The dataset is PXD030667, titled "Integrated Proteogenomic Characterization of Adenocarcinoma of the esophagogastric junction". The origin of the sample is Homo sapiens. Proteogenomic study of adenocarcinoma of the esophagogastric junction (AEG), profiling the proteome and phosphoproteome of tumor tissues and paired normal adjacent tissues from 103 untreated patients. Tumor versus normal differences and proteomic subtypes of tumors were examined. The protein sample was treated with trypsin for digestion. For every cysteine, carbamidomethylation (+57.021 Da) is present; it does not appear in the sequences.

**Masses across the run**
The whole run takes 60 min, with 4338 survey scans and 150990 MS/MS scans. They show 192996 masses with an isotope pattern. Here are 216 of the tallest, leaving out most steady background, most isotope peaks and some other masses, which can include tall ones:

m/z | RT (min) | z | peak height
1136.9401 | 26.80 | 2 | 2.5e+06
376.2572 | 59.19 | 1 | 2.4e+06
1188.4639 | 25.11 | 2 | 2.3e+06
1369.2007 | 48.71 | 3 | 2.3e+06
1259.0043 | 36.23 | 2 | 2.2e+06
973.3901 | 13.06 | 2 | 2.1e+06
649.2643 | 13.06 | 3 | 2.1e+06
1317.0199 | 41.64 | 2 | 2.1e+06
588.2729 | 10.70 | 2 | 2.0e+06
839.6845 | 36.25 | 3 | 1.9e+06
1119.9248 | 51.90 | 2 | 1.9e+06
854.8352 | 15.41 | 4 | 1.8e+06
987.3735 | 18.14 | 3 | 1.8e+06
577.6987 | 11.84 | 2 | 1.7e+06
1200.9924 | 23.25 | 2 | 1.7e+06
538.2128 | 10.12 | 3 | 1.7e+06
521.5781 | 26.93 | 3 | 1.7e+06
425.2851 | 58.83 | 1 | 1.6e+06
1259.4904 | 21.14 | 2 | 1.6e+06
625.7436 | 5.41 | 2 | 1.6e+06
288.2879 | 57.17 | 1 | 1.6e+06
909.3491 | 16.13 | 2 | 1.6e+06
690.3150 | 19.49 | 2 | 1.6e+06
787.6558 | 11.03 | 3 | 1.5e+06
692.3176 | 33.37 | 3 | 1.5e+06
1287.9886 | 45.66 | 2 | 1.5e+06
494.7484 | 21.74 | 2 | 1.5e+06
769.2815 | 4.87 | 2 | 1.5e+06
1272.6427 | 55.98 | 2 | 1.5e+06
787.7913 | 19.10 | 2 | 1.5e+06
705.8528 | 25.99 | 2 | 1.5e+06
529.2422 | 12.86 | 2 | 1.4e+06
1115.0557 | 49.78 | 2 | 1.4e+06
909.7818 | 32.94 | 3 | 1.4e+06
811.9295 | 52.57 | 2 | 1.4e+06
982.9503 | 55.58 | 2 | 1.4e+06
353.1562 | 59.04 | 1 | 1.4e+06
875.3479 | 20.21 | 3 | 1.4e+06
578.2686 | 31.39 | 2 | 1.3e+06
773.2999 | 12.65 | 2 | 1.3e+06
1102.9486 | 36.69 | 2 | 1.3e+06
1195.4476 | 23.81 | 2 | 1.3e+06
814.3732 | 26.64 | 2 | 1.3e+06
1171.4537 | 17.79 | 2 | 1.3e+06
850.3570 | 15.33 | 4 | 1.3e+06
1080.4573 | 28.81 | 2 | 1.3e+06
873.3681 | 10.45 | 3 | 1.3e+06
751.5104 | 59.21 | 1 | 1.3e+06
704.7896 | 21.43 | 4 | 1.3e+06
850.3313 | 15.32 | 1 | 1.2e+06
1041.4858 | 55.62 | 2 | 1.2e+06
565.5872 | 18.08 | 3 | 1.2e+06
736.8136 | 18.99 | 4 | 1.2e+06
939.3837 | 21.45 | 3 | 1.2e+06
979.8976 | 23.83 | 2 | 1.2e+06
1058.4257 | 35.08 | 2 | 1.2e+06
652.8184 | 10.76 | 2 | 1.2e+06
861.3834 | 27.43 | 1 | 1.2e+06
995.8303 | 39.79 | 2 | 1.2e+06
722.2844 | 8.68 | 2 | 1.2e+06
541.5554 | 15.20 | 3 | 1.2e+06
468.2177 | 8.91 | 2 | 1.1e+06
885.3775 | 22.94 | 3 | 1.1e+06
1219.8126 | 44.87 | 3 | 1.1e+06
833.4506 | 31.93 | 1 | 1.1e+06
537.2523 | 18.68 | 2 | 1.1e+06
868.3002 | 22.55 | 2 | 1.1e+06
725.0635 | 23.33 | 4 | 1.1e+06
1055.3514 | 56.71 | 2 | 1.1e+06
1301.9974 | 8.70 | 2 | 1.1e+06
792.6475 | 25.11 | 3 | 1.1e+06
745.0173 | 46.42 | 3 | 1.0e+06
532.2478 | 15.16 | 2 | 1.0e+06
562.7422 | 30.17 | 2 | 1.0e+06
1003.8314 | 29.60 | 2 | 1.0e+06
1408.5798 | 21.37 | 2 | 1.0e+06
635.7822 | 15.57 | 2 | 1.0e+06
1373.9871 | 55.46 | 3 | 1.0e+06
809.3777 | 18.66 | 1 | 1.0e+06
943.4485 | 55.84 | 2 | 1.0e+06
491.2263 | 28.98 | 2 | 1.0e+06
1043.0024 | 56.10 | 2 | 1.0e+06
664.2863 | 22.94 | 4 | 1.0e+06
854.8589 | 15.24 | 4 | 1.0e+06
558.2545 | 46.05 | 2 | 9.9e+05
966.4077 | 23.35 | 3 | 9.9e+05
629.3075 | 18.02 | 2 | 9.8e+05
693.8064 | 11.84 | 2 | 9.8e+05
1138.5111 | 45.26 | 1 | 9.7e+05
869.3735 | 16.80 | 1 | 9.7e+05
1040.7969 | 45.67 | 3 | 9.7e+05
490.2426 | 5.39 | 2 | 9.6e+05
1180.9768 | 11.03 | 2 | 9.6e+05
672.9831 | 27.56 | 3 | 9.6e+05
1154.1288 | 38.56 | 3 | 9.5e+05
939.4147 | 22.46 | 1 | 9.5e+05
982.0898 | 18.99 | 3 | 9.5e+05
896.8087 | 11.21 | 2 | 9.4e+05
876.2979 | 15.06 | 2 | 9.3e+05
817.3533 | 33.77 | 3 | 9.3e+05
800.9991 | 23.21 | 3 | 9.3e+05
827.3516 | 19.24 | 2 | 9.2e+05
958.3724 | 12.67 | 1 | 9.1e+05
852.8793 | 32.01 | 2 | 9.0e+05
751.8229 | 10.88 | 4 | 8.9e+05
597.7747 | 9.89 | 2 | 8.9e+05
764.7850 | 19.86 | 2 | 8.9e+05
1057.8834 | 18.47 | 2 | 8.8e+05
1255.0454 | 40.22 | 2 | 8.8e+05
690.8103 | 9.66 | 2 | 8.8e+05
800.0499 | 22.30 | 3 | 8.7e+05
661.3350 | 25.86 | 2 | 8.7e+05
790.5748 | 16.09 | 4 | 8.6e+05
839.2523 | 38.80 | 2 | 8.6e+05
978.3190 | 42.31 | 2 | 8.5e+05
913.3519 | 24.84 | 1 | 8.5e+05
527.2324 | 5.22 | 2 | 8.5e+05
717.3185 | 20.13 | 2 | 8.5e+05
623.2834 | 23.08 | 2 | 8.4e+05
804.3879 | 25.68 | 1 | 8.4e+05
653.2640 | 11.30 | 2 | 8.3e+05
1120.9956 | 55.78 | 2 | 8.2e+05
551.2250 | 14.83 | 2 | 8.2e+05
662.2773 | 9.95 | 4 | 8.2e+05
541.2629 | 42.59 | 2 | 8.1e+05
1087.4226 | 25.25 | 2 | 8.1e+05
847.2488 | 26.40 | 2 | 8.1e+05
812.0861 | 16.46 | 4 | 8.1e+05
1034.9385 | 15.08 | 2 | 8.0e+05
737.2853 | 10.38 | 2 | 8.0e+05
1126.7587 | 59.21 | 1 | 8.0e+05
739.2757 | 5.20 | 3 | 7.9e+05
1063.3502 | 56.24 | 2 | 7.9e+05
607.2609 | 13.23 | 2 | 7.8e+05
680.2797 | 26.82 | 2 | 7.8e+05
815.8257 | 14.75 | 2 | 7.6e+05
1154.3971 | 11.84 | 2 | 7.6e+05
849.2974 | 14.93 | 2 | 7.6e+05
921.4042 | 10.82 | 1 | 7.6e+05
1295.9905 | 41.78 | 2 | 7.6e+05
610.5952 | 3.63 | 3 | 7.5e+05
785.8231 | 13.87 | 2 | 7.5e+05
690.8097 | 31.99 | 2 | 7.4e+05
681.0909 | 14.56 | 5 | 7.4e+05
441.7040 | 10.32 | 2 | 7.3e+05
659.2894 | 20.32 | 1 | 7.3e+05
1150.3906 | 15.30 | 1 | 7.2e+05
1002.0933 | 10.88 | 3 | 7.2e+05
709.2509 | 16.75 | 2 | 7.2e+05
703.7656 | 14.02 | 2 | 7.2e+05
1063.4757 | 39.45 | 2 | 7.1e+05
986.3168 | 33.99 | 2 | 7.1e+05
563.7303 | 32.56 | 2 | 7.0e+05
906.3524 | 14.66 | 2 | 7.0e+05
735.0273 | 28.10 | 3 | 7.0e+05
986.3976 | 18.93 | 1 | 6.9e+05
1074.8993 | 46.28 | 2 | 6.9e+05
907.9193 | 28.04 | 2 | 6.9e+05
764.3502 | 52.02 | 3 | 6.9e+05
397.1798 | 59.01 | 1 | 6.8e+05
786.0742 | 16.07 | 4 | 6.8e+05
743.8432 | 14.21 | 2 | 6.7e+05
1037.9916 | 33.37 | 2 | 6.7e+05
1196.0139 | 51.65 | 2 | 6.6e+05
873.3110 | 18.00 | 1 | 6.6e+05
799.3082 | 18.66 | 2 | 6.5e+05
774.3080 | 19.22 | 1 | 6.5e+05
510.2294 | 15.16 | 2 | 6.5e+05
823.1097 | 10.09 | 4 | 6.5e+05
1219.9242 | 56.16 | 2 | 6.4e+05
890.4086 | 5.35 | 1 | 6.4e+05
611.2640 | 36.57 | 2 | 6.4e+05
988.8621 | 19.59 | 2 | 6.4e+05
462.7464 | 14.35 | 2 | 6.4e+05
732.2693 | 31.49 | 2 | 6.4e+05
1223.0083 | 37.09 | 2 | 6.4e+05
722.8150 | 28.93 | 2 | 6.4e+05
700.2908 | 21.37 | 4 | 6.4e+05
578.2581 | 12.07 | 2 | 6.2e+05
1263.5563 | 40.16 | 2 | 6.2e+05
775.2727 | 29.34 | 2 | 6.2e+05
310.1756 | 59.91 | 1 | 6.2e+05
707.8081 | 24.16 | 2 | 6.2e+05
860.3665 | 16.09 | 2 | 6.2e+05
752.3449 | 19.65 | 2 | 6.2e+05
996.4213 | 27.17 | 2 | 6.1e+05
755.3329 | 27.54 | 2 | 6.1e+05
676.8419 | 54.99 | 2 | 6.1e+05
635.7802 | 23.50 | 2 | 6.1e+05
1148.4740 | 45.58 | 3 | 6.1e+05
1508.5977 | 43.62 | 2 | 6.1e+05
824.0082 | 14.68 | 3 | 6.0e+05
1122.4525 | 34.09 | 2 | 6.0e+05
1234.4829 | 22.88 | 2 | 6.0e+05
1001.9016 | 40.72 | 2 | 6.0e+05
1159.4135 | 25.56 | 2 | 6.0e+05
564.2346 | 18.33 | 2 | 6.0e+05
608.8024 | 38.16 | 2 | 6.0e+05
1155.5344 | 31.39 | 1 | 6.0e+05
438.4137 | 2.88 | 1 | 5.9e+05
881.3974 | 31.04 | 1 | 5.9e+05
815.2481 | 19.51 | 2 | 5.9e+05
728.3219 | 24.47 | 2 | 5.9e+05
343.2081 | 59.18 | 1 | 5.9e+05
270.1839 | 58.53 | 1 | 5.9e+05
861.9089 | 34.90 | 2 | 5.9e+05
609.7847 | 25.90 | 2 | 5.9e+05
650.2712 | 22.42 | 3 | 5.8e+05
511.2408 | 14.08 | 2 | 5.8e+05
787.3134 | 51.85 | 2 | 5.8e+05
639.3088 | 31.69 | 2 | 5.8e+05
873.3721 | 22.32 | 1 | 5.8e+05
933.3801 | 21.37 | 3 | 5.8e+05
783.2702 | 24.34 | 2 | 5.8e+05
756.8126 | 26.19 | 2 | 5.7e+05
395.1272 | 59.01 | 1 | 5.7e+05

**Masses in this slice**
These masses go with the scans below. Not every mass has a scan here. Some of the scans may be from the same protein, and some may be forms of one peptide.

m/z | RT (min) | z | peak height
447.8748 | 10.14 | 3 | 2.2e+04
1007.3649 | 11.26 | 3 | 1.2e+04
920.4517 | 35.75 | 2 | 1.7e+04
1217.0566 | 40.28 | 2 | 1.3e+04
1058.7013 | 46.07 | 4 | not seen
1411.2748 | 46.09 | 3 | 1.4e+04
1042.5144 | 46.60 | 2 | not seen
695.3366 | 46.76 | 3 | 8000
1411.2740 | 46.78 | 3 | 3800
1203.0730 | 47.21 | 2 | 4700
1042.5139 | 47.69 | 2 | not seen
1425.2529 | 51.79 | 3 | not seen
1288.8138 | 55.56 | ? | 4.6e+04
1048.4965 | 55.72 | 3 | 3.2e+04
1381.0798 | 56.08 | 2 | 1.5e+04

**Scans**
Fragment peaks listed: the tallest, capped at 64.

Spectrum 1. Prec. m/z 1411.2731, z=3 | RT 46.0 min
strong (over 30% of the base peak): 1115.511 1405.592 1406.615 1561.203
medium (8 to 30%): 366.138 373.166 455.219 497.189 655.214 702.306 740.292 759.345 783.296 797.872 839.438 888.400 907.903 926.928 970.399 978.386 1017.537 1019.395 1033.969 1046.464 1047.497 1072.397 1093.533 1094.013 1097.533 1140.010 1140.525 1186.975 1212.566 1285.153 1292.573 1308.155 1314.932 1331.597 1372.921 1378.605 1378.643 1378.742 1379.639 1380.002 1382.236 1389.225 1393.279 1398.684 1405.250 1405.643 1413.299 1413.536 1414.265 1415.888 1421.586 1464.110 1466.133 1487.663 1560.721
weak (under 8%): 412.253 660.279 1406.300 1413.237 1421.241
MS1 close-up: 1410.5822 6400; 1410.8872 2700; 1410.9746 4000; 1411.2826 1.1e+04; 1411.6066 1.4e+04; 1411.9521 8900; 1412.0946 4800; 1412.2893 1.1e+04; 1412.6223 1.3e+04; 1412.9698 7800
Peak identities:
| m/z | ion |
|---|---|
| 1046.464 | y9 |
| 797.872 | y14 2+ |
| 926.928 | y16 2+ +EE |
| 1033.969 | y18 2+ +VD |
| 1140.010 | y20 2+ +PD |
| 373.166 | b3 +EKD |
| 660.279 | b6 +AES |
| 759.345 | b7 +V |
| 702.306 | y6-NH3 |
| 1378.605 | prec-H3PO4 3+ |
| 1405.250 | prec-H2O 3+ |
| 1405.592 | prec-NH3 3+ |
Plausible peptides: {"EKDAESVECPDADS[+79.9663]LNIPDVDEEGYSIKPETNQNDTK": "uncertain"}

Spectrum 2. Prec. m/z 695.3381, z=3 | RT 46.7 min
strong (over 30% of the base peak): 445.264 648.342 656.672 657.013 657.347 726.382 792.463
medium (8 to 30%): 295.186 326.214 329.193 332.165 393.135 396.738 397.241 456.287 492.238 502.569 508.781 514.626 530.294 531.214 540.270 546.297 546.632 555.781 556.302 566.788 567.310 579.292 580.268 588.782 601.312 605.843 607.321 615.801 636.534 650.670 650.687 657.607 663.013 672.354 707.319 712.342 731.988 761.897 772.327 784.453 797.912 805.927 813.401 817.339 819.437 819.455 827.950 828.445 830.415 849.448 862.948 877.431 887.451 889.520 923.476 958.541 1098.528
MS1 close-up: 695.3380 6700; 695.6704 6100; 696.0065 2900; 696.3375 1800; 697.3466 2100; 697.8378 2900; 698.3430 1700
Peak identities:
| m/z | ion |
|---|---|
| 456.287 | y4 |
| 792.463 | y8 |
| 396.738 | y8 2+ |
| 889.520 | y9 +P |
| 445.264 | y9 2+ |
| 579.292 | y11 2+ +TS[+79.9663] |
| 332.165 | b3 +PFS |
| 726.382 | b7 |
| 813.401 | b8 +S |
| 958.541 | y10-H3PO4 |
| 530.294 | y11-H3PO4 2+ |
| 827.950 | y17-H3PO4 2+ |
| 607.321 | b6-H2O |
| 828.445 | y17-H3PO4 2+ isotope |
Plausible peptides: {"PFSPPVTSNTS[+79.9663]PPPAAPLAR": "favoured", "PFSPPVTSNT[+79.9663]SPPPAAPLAR": "outside chance"}
Positional isomers that this scan does not fully resolve.

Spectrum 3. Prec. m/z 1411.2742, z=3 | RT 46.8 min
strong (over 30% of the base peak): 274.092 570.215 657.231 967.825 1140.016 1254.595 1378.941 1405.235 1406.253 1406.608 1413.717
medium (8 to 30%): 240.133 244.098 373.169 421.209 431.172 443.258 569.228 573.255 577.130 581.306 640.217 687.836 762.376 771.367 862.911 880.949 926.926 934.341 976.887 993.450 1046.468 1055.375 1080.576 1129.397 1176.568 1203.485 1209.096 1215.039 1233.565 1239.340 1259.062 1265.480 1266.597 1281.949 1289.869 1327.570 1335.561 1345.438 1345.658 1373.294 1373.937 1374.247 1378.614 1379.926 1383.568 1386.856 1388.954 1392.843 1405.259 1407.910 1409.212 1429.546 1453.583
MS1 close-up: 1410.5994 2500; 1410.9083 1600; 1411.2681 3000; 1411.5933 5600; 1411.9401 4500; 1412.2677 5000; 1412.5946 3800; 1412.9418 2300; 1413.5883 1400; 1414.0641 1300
Peak identities:
| m/z | ion |
|---|---|
| 1046.468 | y9 |
| 687.836 | y12 2+ +SIK |
| 926.926 | y16 2+ |
| 1140.016 | y20 2+ |
| 373.169 | b3 +EKD |
| 573.255 | b5 +AE |
| 1429.546 | b25 2+ |
| 240.133 | b2-H2O |
| 1378.614 | prec-H3PO4 3+ |
| 1405.259 | prec-H2O 3+ |
| 1378.941 | prec-H3PO4 3+ isotope |
Plausible peptides: {"EKDAES[+79.9663]VECPDADSLNIPDVDEEGYSIKPETNQNDTK": "uncertain"}

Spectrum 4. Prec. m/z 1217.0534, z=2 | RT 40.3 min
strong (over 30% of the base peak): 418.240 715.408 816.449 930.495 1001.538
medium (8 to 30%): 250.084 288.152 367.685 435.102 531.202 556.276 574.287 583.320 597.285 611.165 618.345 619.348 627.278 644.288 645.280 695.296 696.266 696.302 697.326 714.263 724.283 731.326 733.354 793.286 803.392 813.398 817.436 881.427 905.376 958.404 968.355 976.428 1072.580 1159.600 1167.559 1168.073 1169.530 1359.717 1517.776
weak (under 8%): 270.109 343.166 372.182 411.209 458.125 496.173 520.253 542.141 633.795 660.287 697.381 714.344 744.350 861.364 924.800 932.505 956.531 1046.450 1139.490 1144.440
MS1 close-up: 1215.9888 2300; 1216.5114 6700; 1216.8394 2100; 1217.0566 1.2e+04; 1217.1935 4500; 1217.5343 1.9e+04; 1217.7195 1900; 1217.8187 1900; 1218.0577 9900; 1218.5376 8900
Peak identities:
| m/z | ion |
|---|---|
| 418.240 | y4 |
| 618.345 | y6 +TV |
| 715.408 | y7 +P |
| 816.449 | y8 +T |
| 930.495 | y9 +N |
| 1001.538 | y10 +A |
| 1072.580 | y11 +A |
| 1159.600 | y12 +S |
| 1359.717 | y14 +SL |
| 1517.776 | y16 +SA |
| 542.141 | b5 |
| 270.109 | b3-H3PO4 |
| 531.202 | b6-H3PO4 |
| 611.165 | b6-H2O |
| 644.288 | b7-H3PO4 |
| 731.326 | b8-H3PO4 |
| 905.376 | b10-H3PO4 |
| 976.428 | b11-H3PO4 |
| 1168.073 | prec-H3PO4 2+ |
| 288.152 | int(SSI) |
Plausible peptides: {"AES[+79.9663]SSSISSSASLSAANTPTVGVSR": "outside chance", "AESSSS[+79.9663]ISSSASLSAANTPTVGVSR": "outside chance", "AESS[+79.9663]SSISSSASLSAANTPTVGVSR": "outside chance", "AESSS[+79.9663]SISSSASLSAANTPTVGVSR": "outside chance"}
Positional isomers that this scan does not fully resolve.

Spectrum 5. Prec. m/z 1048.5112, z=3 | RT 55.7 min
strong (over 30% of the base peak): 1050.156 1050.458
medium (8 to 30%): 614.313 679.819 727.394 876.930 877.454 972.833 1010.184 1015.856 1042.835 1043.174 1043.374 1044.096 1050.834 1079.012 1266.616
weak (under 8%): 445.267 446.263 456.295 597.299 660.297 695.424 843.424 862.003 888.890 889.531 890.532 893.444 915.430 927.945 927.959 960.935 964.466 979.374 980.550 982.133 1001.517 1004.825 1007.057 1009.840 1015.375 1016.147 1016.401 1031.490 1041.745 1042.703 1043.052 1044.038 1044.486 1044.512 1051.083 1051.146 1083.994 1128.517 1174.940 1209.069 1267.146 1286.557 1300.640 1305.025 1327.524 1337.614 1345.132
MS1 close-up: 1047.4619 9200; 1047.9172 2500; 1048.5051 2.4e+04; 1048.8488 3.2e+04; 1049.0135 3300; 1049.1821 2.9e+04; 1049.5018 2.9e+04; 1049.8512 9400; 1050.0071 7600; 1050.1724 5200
Peak identities:
| m/z | ion |
|---|---|
| 456.295 | y4 |
| 695.424 | y7 +PAA |
| 889.531 | y9 +PP |
| 445.267 | y9 2+ |
| 679.819 | y13 2+ |
| 876.930 | y17 2+ |
| 1209.069 | y22 2+ |
| 614.313 | b6 |
| 727.394 | b7 +I |
| 980.550 | b9 +PR |
| 893.444 | b16 2+ |
| 1044.512 | b19 2+ +SNT |
| 597.299 | b6-NH3 |
| 927.959 | b17-H2O 2+ |
| 1079.012 | b20-H3PO4 2+ |
| 1015.856 | prec-H3PO4 3+ |
| 1042.835 | prec-NH3 3+ |
| 890.532 | y9 isotope |
| 1043.174 | prec-NH3 3+ isotope |
Plausible peptides: {"LSGINEIPRPFS[+79.9663]PPVTSNTS[+79.9663]PPPAAPLAR": "uncertain", "LSGINEIPRPFS[+79.9663]PPVTS[+79.9663]NTSPPPAAPLAR": "outside chance", "LSGINEIPRPFS[+79.9663]PPVT[+79.9663]SNTSPPPAAPLAR": "outside chance"}
Positional isomers that this scan does not fully resolve.

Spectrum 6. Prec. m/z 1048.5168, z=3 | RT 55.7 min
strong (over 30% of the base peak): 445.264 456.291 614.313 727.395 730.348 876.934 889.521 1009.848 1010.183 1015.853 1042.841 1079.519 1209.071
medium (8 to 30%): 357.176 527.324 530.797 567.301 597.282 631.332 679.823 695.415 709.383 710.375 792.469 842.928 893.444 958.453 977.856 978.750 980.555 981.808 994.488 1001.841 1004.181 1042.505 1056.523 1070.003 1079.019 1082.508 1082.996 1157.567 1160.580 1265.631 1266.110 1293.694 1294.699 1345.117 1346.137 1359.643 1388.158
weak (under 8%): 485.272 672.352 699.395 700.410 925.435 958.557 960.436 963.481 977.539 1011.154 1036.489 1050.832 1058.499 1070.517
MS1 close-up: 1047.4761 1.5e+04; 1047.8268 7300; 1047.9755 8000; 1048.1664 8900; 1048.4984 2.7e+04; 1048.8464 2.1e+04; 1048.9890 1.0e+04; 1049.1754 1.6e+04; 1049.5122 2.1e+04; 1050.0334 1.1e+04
Peak identities:
| m/z | ion |
|---|---|
| 456.291 | y4 |
| 527.324 | y5 +A |
| 695.415 | y7 +PA |
| 792.469 | y8 +P |
| 889.521 | y9 +P |
| 445.264 | y9 2+ |
| 1056.523 | y10 +S[+79.9663] |
| 1157.567 | y11 +T |
| 679.823 | y13 2+ +SN |
| 730.348 | y14 2+ +T |
| 876.934 | y17 2+ +PPV |
| 960.436 | y18 2+ +S[+79.9663] |
| 1209.071 | y22 2+ |
| 981.808 | y27 3+ |
| 485.272 | b5 |
| 614.313 | b6 +E |
| 727.395 | b7 +I |
| 980.555 | b9 +PR |
| 842.928 | b15 2+ |
| 893.444 | b16 2+ +T |
| 597.282 | b6-NH3 |
| 709.383 | b7-H2O |
| 710.375 | b7-NH3 |
| 530.797 | b10-NH3 2+ |
| 1293.694 | b12-H3PO4 |
| 1079.019 | b20-H3PO4 2+ |
| 1015.853 | prec-H3PO4 3+ |
| 1042.505 | prec-H2O 3+ |
| 1042.841 | prec-NH3 3+ |
| 357.176 | int(INE) |
| 1079.519 | b20-H3PO4 2+ isotope |
| 1294.699 | b12-H3PO4 isotope |
Plausible peptides: {"LSGINEIPRPFS[+79.9663]PPVTSNTS[+79.9663]PPPAAPLAR": "secure"}

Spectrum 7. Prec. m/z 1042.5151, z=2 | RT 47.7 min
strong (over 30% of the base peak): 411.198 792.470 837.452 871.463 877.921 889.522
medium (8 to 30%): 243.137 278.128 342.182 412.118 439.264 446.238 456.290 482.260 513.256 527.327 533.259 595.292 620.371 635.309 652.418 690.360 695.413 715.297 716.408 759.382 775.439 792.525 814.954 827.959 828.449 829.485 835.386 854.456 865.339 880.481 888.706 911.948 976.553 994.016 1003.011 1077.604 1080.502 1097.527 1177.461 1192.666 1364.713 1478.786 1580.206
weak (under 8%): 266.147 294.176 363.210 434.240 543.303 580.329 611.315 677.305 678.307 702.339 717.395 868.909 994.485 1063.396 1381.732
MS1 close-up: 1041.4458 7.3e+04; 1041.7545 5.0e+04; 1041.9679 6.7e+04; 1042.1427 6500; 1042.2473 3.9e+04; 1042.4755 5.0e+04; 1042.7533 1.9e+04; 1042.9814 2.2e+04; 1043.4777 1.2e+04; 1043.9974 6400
Relative to scan 6, the neutral mass is about 1059.51 Da lighter. Recurring here: scan 6's y4, y5, y7, y8 and y9.
Peak identities:
| m/z | ion |
|---|---|
| 456.290 | y4 |
| 527.327 | y5 +A |
| 695.413 | y7 +PA |
| 792.470 | y8 +P |
| 889.522 | y9 +P |
| 976.553 | y10 +S |
| 1077.604 | y11 +T |
| 690.360 | y14 2+ +TSN |
| 1478.786 | y15 +V |
| 439.264 | y4-NH3 |
| 775.439 | y8-NH3 |
| 871.463 | y18-H3PO4 2+ |
| 411.198 | b4-H3PO4 |
| 1097.527 | b11-H3PO4 |
| 266.147 | int(PPA) |
| 434.240 | int(PPPAA) |
| 482.260 | int(PPVTS) |
Plausible peptides: {"PFS[+79.9663]PPVTSNTSPPPAAPLAR": "probable"}

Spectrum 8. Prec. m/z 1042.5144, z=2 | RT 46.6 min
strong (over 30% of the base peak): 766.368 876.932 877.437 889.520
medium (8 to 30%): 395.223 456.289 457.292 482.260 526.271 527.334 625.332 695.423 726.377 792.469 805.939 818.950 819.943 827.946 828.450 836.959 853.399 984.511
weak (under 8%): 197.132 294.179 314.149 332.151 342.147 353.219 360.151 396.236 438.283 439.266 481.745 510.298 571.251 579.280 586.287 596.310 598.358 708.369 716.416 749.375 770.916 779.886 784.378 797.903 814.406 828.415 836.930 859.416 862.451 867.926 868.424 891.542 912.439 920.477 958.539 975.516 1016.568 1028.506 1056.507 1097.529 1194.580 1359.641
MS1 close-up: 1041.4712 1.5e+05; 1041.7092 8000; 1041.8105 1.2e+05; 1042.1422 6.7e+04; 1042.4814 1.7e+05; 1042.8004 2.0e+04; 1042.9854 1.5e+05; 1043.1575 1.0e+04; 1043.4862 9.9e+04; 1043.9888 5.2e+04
The same precursor as scan 7. A modification may sit on another residue here, which would move the fragments between the two sites. Shared peaks include that scan's y4, y5, y7, y8 and y9.
Peak identities:
| m/z | ion |
|---|---|
| 456.289 | y4 |
| 527.334 | y5 +A |
| 598.358 | y6 +A |
| 695.423 | y7 +P |
| 792.469 | y8 +P |
| 889.520 | y9 +P |
| 1056.507 | y10 +S[+79.9663] |
| 579.280 | y11 2+ +T |
| 779.886 | y15 2+ |
| 828.415 | y16 2+ +P |
| 876.932 | y17 2+ +P |
| 526.271 | b5 |
| 625.332 | b6 +V |
| 726.377 | b7 +T |
| 1028.506 | b10 +SNT |
| 438.283 | y4-H2O |
| 439.266 | y4-NH3 |
| 510.298 | y5-NH3 |
| 958.539 | y10-H3PO4 |
| 827.946 | y17-H3PO4 2+ |
| 867.926 | y17-H2O 2+ |
| 868.424 | y17-NH3 2+ |
| 314.149 | b3-H2O |
| 708.369 | b7-H2O |
| 1097.529 | b11-H3PO4 |
| 1194.580 | b12-H3PO4 |
| 294.179 | int(PPV) |
| 353.219 | int(AAPL) |
| 482.260 | int(PPVTS) |
| 828.450 | y17-H3PO4 2+ isotope |
| 877.437 | y17 2+ isotope |
Plausible peptides: {"PFSPPVTSNTS[+79.9663]PPPAAPLAR": "secure"}

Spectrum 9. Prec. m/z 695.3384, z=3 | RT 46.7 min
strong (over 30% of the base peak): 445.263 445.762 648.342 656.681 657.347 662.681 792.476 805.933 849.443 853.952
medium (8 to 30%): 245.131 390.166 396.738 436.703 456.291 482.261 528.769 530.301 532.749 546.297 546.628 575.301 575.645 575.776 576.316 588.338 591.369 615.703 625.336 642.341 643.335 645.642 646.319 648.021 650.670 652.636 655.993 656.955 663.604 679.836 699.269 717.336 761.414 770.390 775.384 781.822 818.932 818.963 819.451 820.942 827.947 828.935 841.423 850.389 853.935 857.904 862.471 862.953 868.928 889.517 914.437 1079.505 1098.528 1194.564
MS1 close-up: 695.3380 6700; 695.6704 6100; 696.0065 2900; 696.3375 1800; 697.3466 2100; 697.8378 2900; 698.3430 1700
Same neutral mass as scan 8, in a different charge state and at about the same time. Shared peaks include that scan's b6, y4, y8 and y9.
Peak identities:
| m/z | ion |
|---|---|
| 456.291 | y4 |
| 792.476 | y8 |
| 396.738 | y8 2+ |
| 889.517 | y9 +P |
| 445.263 | y9 2+ |
| 528.769 | y10 2+ +S[+79.9663] |
| 679.836 | y13 2+ +SNT |
| 245.131 | b2 +PF |
| 625.336 | b6 |
| 530.301 | y11-H3PO4 2+ |
| 827.947 | y17-H3PO4 2+ |
| 1194.564 | b12-H3PO4 |
| 662.681 | prec-H3PO4 3+ |
| 482.261 | int(PPVTS) |
Plausible peptides: {"PFSPPVTSNTS[+79.9663]PPPAAPLAR": "favoured", "PFSPPVTSNT[+79.9663]SPPPAAPLAR": "outside chance", "PFSPPVTS[+79.9663]NTSPPPAAPLAR": "outside chance"}
Positional isomers that this scan does not fully resolve.

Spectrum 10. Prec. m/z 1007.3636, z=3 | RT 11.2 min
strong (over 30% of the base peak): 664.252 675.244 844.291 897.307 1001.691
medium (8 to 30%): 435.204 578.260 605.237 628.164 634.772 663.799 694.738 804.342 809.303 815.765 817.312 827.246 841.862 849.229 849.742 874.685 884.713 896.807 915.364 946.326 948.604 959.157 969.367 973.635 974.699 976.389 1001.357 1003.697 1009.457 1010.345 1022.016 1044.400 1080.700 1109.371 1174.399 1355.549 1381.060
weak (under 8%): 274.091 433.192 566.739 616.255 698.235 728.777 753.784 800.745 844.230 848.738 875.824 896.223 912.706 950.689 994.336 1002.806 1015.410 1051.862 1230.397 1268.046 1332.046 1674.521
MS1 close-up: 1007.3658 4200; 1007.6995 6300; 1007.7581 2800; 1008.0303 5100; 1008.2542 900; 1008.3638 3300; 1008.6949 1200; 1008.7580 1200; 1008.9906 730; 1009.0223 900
Peak identities:
| m/z | ion |
|---|---|
| 433.192 | y3 +EER |
| 804.342 | y6 +QDQ |
| 976.389 | y8 +GD |
| 815.765 | y14 2+ |
| 566.739 | b9 2+ |
| 994.336 | b16 2+ |
| 1230.397 | b21 2+ |
| 1015.410 | y9-H2O |
| 809.303 | b13-NH3 2+ |
| 974.699 | prec-H3PO4 3+ |
| 1001.357 | prec-H2O 3+ |
| 1001.691 | prec-NH3 3+ |
Plausible peptides: {"EKEKEDDEEEEDEDAS[+79.9663]GGDQDQEER": "probable"}

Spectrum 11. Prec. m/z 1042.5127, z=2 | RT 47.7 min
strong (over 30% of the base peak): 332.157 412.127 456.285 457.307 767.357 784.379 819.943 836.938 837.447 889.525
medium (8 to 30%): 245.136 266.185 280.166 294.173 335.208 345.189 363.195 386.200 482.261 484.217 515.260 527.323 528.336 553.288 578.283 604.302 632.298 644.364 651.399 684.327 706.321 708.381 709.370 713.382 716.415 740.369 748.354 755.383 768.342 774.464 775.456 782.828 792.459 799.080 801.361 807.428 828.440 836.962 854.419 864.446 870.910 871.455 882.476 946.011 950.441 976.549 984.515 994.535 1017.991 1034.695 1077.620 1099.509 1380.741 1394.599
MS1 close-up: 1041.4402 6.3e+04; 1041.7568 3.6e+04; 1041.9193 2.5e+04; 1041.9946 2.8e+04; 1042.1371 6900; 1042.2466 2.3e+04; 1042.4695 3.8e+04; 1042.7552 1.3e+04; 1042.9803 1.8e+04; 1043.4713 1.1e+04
Peak identities:
| m/z | ion |
|---|---|
| 456.285 | y4 |
| 527.323 | y5 +A |
| 792.459 | y8 +PPA |
| 889.525 | y9 +P |
| 976.549 | y10 +S |
| 1077.620 | y11 +T |
| 836.962 | y17 2+ |
| 412.127 | b3 +PFS[+79.9663] |
| 775.456 | y8-NH3 |
| 828.440 | y17-NH3 2+ |
| 871.455 | y18-H3PO4 2+ |
| 708.381 | b7-H3PO4 |
| 482.261 | int(PPVTS) |
Plausible peptides: {"PFS[+79.9663]PPVTSNTSPPPAAPLAR": "outside chance", "PFSPPVTS[+79.9663]NTSPPPAAPLAR": "outside chance", "PFSPPVT[+79.9663]SNTSPPPAAPLAR": "outside chance", "PFSPPVTSNT[+79.9663]SPPPAAPLAR": "outside chance"}
Positional isomers that this scan does not fully resolve.

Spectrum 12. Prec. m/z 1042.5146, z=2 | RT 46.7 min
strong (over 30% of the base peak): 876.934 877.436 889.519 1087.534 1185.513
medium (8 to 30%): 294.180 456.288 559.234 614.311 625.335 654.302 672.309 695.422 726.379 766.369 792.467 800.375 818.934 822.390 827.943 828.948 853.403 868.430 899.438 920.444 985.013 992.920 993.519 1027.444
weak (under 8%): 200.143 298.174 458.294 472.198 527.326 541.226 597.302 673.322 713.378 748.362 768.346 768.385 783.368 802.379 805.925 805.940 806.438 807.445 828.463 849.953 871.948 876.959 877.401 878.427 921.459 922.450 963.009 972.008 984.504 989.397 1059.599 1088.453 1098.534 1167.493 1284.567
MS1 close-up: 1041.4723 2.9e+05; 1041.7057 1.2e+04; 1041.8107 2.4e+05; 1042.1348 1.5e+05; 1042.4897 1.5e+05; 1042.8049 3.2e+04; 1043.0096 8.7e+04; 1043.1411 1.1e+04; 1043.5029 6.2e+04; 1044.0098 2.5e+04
Same precursor as scan 8 and at about the same time. The peaks in common include that scan's b6, b7, y4, y5, y7, y8, y9 and y17 2+.
Peak identities:
| m/z | ion |
|---|---|
| 456.288 | y4 |
| 527.326 | y5 +A |
| 695.422 | y7 +PA |
| 792.467 | y8 +P |
| 889.519 | y9 +P |
| 876.934 | y17 2+ |
| 920.444 | y18 2+ +S |
| 625.335 | b6 |
| 726.379 | b7 +T |
| 1059.599 | y11-H3PO4 |
| 827.943 | y17-H3PO4 2+ |
| 868.430 | y17-NH3 2+ |
| 993.519 | prec-H3PO4 2+ |
| 294.180 | int(PPV) |
| 298.174 | int(PVT) |
| 877.436 | y17 2+ isotope |
Plausible peptides: {"PFSPPVTSNTS[+79.9663]PPPAAPLAR": "favoured", "PFSPPVTS[+79.9663]NTSPPPAAPLAR": "outside chance", "PFSPPVTSNT[+79.9663]SPPPAAPLAR": "outside chance"}
Positional isomers that this scan does not fully resolve.

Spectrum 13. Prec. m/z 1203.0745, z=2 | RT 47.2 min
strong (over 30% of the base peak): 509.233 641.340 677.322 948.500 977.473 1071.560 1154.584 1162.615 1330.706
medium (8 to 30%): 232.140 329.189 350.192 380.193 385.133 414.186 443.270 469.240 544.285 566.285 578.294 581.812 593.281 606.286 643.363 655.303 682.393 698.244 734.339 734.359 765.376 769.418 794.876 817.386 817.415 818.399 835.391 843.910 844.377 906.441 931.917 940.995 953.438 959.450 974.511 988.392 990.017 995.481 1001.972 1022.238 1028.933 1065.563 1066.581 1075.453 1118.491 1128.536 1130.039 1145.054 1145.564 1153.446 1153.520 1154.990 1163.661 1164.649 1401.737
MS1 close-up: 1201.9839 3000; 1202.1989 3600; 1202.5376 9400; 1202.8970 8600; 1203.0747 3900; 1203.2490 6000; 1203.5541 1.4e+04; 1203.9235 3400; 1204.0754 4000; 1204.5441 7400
Peak identities:
| m/z | ion |
|---|---|
| 232.140 | y2 +GR |
| 329.189 | y3 +P |
| 1065.563 | y10 |
| 1162.615 | y11 +P |
| 1330.706 | y13 +PA |
| 1401.737 | y14 +A |
| 948.500 | y20 2+ |
| 1075.453 | b12 |
| 990.017 | y21-H3PO4 2+ |
| 509.233 | b6-H3PO4 |
| 606.286 | b7-H3PO4 |
| 677.322 | b8-H3PO4 |
| 734.339 | b9-H3PO4 |
| 835.391 | b10-H3PO4 |
| 906.441 | b11-H3PO4 |
| 977.473 | b12-H3PO4 |
| 1145.564 | b14-H3PO4 |
| 469.240 | int(PAGTAA) |
Plausible peptides: {"GDGVT[+79.9663]PPAGTAAPAPPPLSQDVPGR": "secure"}

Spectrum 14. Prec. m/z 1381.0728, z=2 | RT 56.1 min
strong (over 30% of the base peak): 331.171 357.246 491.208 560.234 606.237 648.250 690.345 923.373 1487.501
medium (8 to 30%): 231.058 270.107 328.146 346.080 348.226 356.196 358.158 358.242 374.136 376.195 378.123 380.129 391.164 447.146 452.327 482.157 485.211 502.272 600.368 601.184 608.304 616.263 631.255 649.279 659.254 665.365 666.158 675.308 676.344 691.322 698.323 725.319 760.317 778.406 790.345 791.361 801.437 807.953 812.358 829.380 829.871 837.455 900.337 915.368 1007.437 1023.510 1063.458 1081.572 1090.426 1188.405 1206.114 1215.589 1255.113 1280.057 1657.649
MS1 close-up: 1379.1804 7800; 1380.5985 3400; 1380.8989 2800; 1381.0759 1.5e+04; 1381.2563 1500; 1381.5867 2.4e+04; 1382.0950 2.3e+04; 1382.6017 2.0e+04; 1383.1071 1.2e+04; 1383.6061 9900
Peak identities:
| m/z | ion |
|---|---|
| 357.246 | y3 +PLK |
| 801.437 | y7 |
| 231.058 | b2 +DD |
| 378.123 | b3 +F |
| 491.208 | b4 +L |
| 606.237 | b5 +D |
| 790.345 | b7 +LA |
| 829.380 | y15-H2O 2+ |
| 829.871 | y15-NH3 2+ |
Plausible peptides: {"DDFLDLAES[+79.9663]PNASDTECSDEIPLK": "outside chance", "DDFLDLAESPNASDT[+79.9663]ECSDEIPLK": "outside chance", "DDFLDLAESPNAS[+79.9663]DTECSDEIPLK": "outside chance", "DDFLDLAESPNASDTECS[+79.9663]DEIPLK": "outside chance"}
Positional isomers that this scan does not fully resolve.

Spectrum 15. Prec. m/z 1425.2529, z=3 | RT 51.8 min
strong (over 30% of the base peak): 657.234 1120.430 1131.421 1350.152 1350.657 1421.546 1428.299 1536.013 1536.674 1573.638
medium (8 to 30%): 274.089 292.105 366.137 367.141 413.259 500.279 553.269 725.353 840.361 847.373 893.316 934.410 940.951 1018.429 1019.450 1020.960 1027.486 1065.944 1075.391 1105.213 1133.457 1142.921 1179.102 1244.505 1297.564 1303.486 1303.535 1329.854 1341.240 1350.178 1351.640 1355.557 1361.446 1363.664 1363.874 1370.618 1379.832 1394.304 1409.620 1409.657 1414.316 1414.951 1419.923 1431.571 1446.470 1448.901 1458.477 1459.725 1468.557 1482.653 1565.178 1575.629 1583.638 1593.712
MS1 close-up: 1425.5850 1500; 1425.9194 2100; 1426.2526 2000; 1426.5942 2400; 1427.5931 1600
Peak identities: none
Plausible peptides: none found

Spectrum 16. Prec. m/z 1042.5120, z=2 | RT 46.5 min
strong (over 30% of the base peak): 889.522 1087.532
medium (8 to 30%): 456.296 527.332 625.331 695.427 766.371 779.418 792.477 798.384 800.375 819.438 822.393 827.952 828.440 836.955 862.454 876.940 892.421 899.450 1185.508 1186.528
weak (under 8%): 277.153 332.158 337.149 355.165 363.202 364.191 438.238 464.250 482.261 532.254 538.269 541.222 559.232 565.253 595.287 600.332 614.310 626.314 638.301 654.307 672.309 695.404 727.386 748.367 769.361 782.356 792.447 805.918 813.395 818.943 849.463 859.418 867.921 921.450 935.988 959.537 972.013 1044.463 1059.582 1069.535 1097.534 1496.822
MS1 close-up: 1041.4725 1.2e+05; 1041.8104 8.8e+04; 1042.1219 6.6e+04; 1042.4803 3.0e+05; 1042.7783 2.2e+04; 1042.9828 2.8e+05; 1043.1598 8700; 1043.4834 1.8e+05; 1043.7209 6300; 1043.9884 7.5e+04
Same precursor as scan 8 and at about the same time. Recurring here: scan 8's b6, y4, y5, y7, y8, y9 and y17 2+.
Peak identities:
| m/z | ion |
|---|---|
| 456.296 | y4 |
| 527.332 | y5 +A |
| 695.427 | y7 +PA |
| 792.477 | y8 +P |
| 889.522 | y9 +P |
| 876.940 | y17 2+ |
| 332.158 | b3 +PFS |
| 625.331 | b6 +PPV |
| 1059.582 | y11-H3PO4 |
| 779.418 | y16-H3PO4 2+ |
| 827.952 | y17-H3PO4 2+ |
| 867.921 | y17-H2O 2+ |
| 1097.534 | b11-H3PO4 |
| 363.202 | int(PPPA) |
| 482.261 | int(PPVTS) |
Plausible peptides: {"PFSPPVTSNTS[+79.9663]PPPAAPLAR": "favoured", "PFSPPVTS[+79.9663]NTSPPPAAPLAR": "outside chance", "PFSPPVTSNT[+79.9663]SPPPAAPLAR": "outside chance", "PFSPPVT[+79.9663]SNTSPPPAAPLAR": "outside chance"}
Positional isomers that this scan does not fully resolve.

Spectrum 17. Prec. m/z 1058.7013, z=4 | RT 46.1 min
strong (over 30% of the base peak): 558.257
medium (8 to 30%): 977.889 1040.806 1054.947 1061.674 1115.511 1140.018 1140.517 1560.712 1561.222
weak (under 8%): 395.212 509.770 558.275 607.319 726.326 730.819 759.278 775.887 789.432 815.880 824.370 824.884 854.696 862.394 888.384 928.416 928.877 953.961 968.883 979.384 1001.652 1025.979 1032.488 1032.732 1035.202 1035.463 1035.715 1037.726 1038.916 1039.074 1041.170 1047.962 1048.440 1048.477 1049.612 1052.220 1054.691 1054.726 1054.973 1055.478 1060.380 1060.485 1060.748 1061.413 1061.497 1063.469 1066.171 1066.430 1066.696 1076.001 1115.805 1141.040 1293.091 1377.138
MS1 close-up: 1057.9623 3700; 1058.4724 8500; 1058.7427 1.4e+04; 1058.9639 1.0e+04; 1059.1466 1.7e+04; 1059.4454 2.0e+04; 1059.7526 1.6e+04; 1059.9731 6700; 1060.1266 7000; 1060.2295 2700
Peak identities:
| m/z | ion |
|---|---|
| 862.394 | y15 2+ |
| 1140.018 | y20 2+ |
| 888.384 | b8 |
| 1048.440 | b9 +C |
| 928.416 | b17-H3PO4 2+ |
| 968.883 | b17-NH3 2+ |
| 1140.517 | y20 2+ isotope |
Plausible peptides: {"EKDAESVECPDADS[+79.9663]LNIPDVDEEGYSIKPETNQNDTK": "uncertain"}

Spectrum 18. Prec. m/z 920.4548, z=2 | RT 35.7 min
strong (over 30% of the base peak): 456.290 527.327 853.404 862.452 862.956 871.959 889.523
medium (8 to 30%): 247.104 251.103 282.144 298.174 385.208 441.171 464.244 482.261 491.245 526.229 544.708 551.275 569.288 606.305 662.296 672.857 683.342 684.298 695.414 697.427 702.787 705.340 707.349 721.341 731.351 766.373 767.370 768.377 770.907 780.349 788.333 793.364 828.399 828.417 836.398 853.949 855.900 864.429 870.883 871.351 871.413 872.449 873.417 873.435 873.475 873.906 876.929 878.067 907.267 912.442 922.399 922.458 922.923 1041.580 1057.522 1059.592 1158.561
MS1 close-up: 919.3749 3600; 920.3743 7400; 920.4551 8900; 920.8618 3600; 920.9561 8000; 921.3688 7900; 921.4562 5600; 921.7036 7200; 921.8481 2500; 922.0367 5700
Relative to scan 8, the neutral mass is about 244.12 Da lighter. Recurring here: scan 8's y4, y5, y7, y9, y16 2+ and y17 2+. Shifted by that mass: scan 8's b5 to 282.144 (b3 here), b7 to 482.261 (b5 here).
Peak identities:
| m/z | ion |
|---|---|
| 456.290 | y4 |
| 527.327 | y5 +A |
| 695.414 | y7 +PA |
| 889.523 | y9 +PP |
| 828.417 | y16 2+ |
| 876.929 | y17 2+ +P |
| 282.144 | b3 +SPP |
| 482.261 | b5 +VT |
| 569.288 | b6 +S |
| 683.342 | b7 +N |
| 1059.592 | y11-H3PO4 |
| 721.341 | y14-H2O 2+ |
| 464.244 | b5-H2O |
| 551.275 | b6-H2O |
| 766.373 | b8-H2O |
| 767.370 | b8-NH3 |
| 853.404 | b9-H3PO4 |
| 298.174 | int(PVT) |
| 385.208 | int(PVTS) |
Plausible peptides: {"SPPVTSNTS[+79.9663]PPPAAPLAR": "probable", "SPPVTSNT[+79.9663]SPPPAAPLAR": "outside chance"}
Positional isomers that this scan does not fully resolve.

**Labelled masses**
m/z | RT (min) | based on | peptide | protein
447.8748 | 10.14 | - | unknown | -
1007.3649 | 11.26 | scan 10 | EKEKEDDEEEEDEDAS[+79.9663]GGDQDQEER | RAD21
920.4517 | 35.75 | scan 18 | SPPVTSNTS[+79.9663]PPPAAPLAR (site uncertain) | FCHO2
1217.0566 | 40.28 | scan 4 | AES[+79.9663]SSSISSSASLSAANTPTVGVSR (site uncertain) | FCHO2
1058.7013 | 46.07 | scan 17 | EKDAESVECPDADS[+79.9663]LNIPDVDEEGYSIKPETNQNDTK (only a guess) | FCHO2, if the peptide is right
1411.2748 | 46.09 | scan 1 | EKDAESVECPDADS[+79.9663]LNIPDVDEEGYSIKPETNQNDTK (uncertain) | FCHO2, if the peptide is right
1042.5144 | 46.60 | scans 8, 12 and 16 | PFSPPVTSNTS[+79.9663]PPPAAPLAR | FCHO2
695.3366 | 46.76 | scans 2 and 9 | PFSPPVTSNTS[+79.9663]PPPAAPLAR (uncertain) | FCHO2, if the peptide is right
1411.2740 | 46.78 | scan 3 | EKDAES[+79.9663]VECPDADSLNIPDVDEEGYSIKPETNQNDTK (uncertain) | FCHO2, if the peptide is right
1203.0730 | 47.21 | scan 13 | GDGVT[+79.9663]PPAGTAAPAPPPLSQDVPGR | EHMT2
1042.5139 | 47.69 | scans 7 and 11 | PFS[+79.9663]PPVTSNTSPPPAAPLAR | FCHO2
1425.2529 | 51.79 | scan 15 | unknown | -
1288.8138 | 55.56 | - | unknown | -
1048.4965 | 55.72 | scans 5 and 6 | LSGINEIPRPFS[+79.9663]PPVTSNTS[+79.9663]PPPAAPLAR | FCHO2
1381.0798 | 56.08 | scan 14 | DDFLDLAES[+79.9663]PNASDTECSDEIPLK (site uncertain) | GRAMD4

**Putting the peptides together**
- Scans 4, 6, 7, 8, 11, 12, 16 and 18: 4 peptides of F-BAR domain only protein 2 (FCHO2, Q0JRZ9). These scans cover residues 477-530 of its 810 residues. Scans 1, 2, 3, 5, 9 and 17 may belong here too.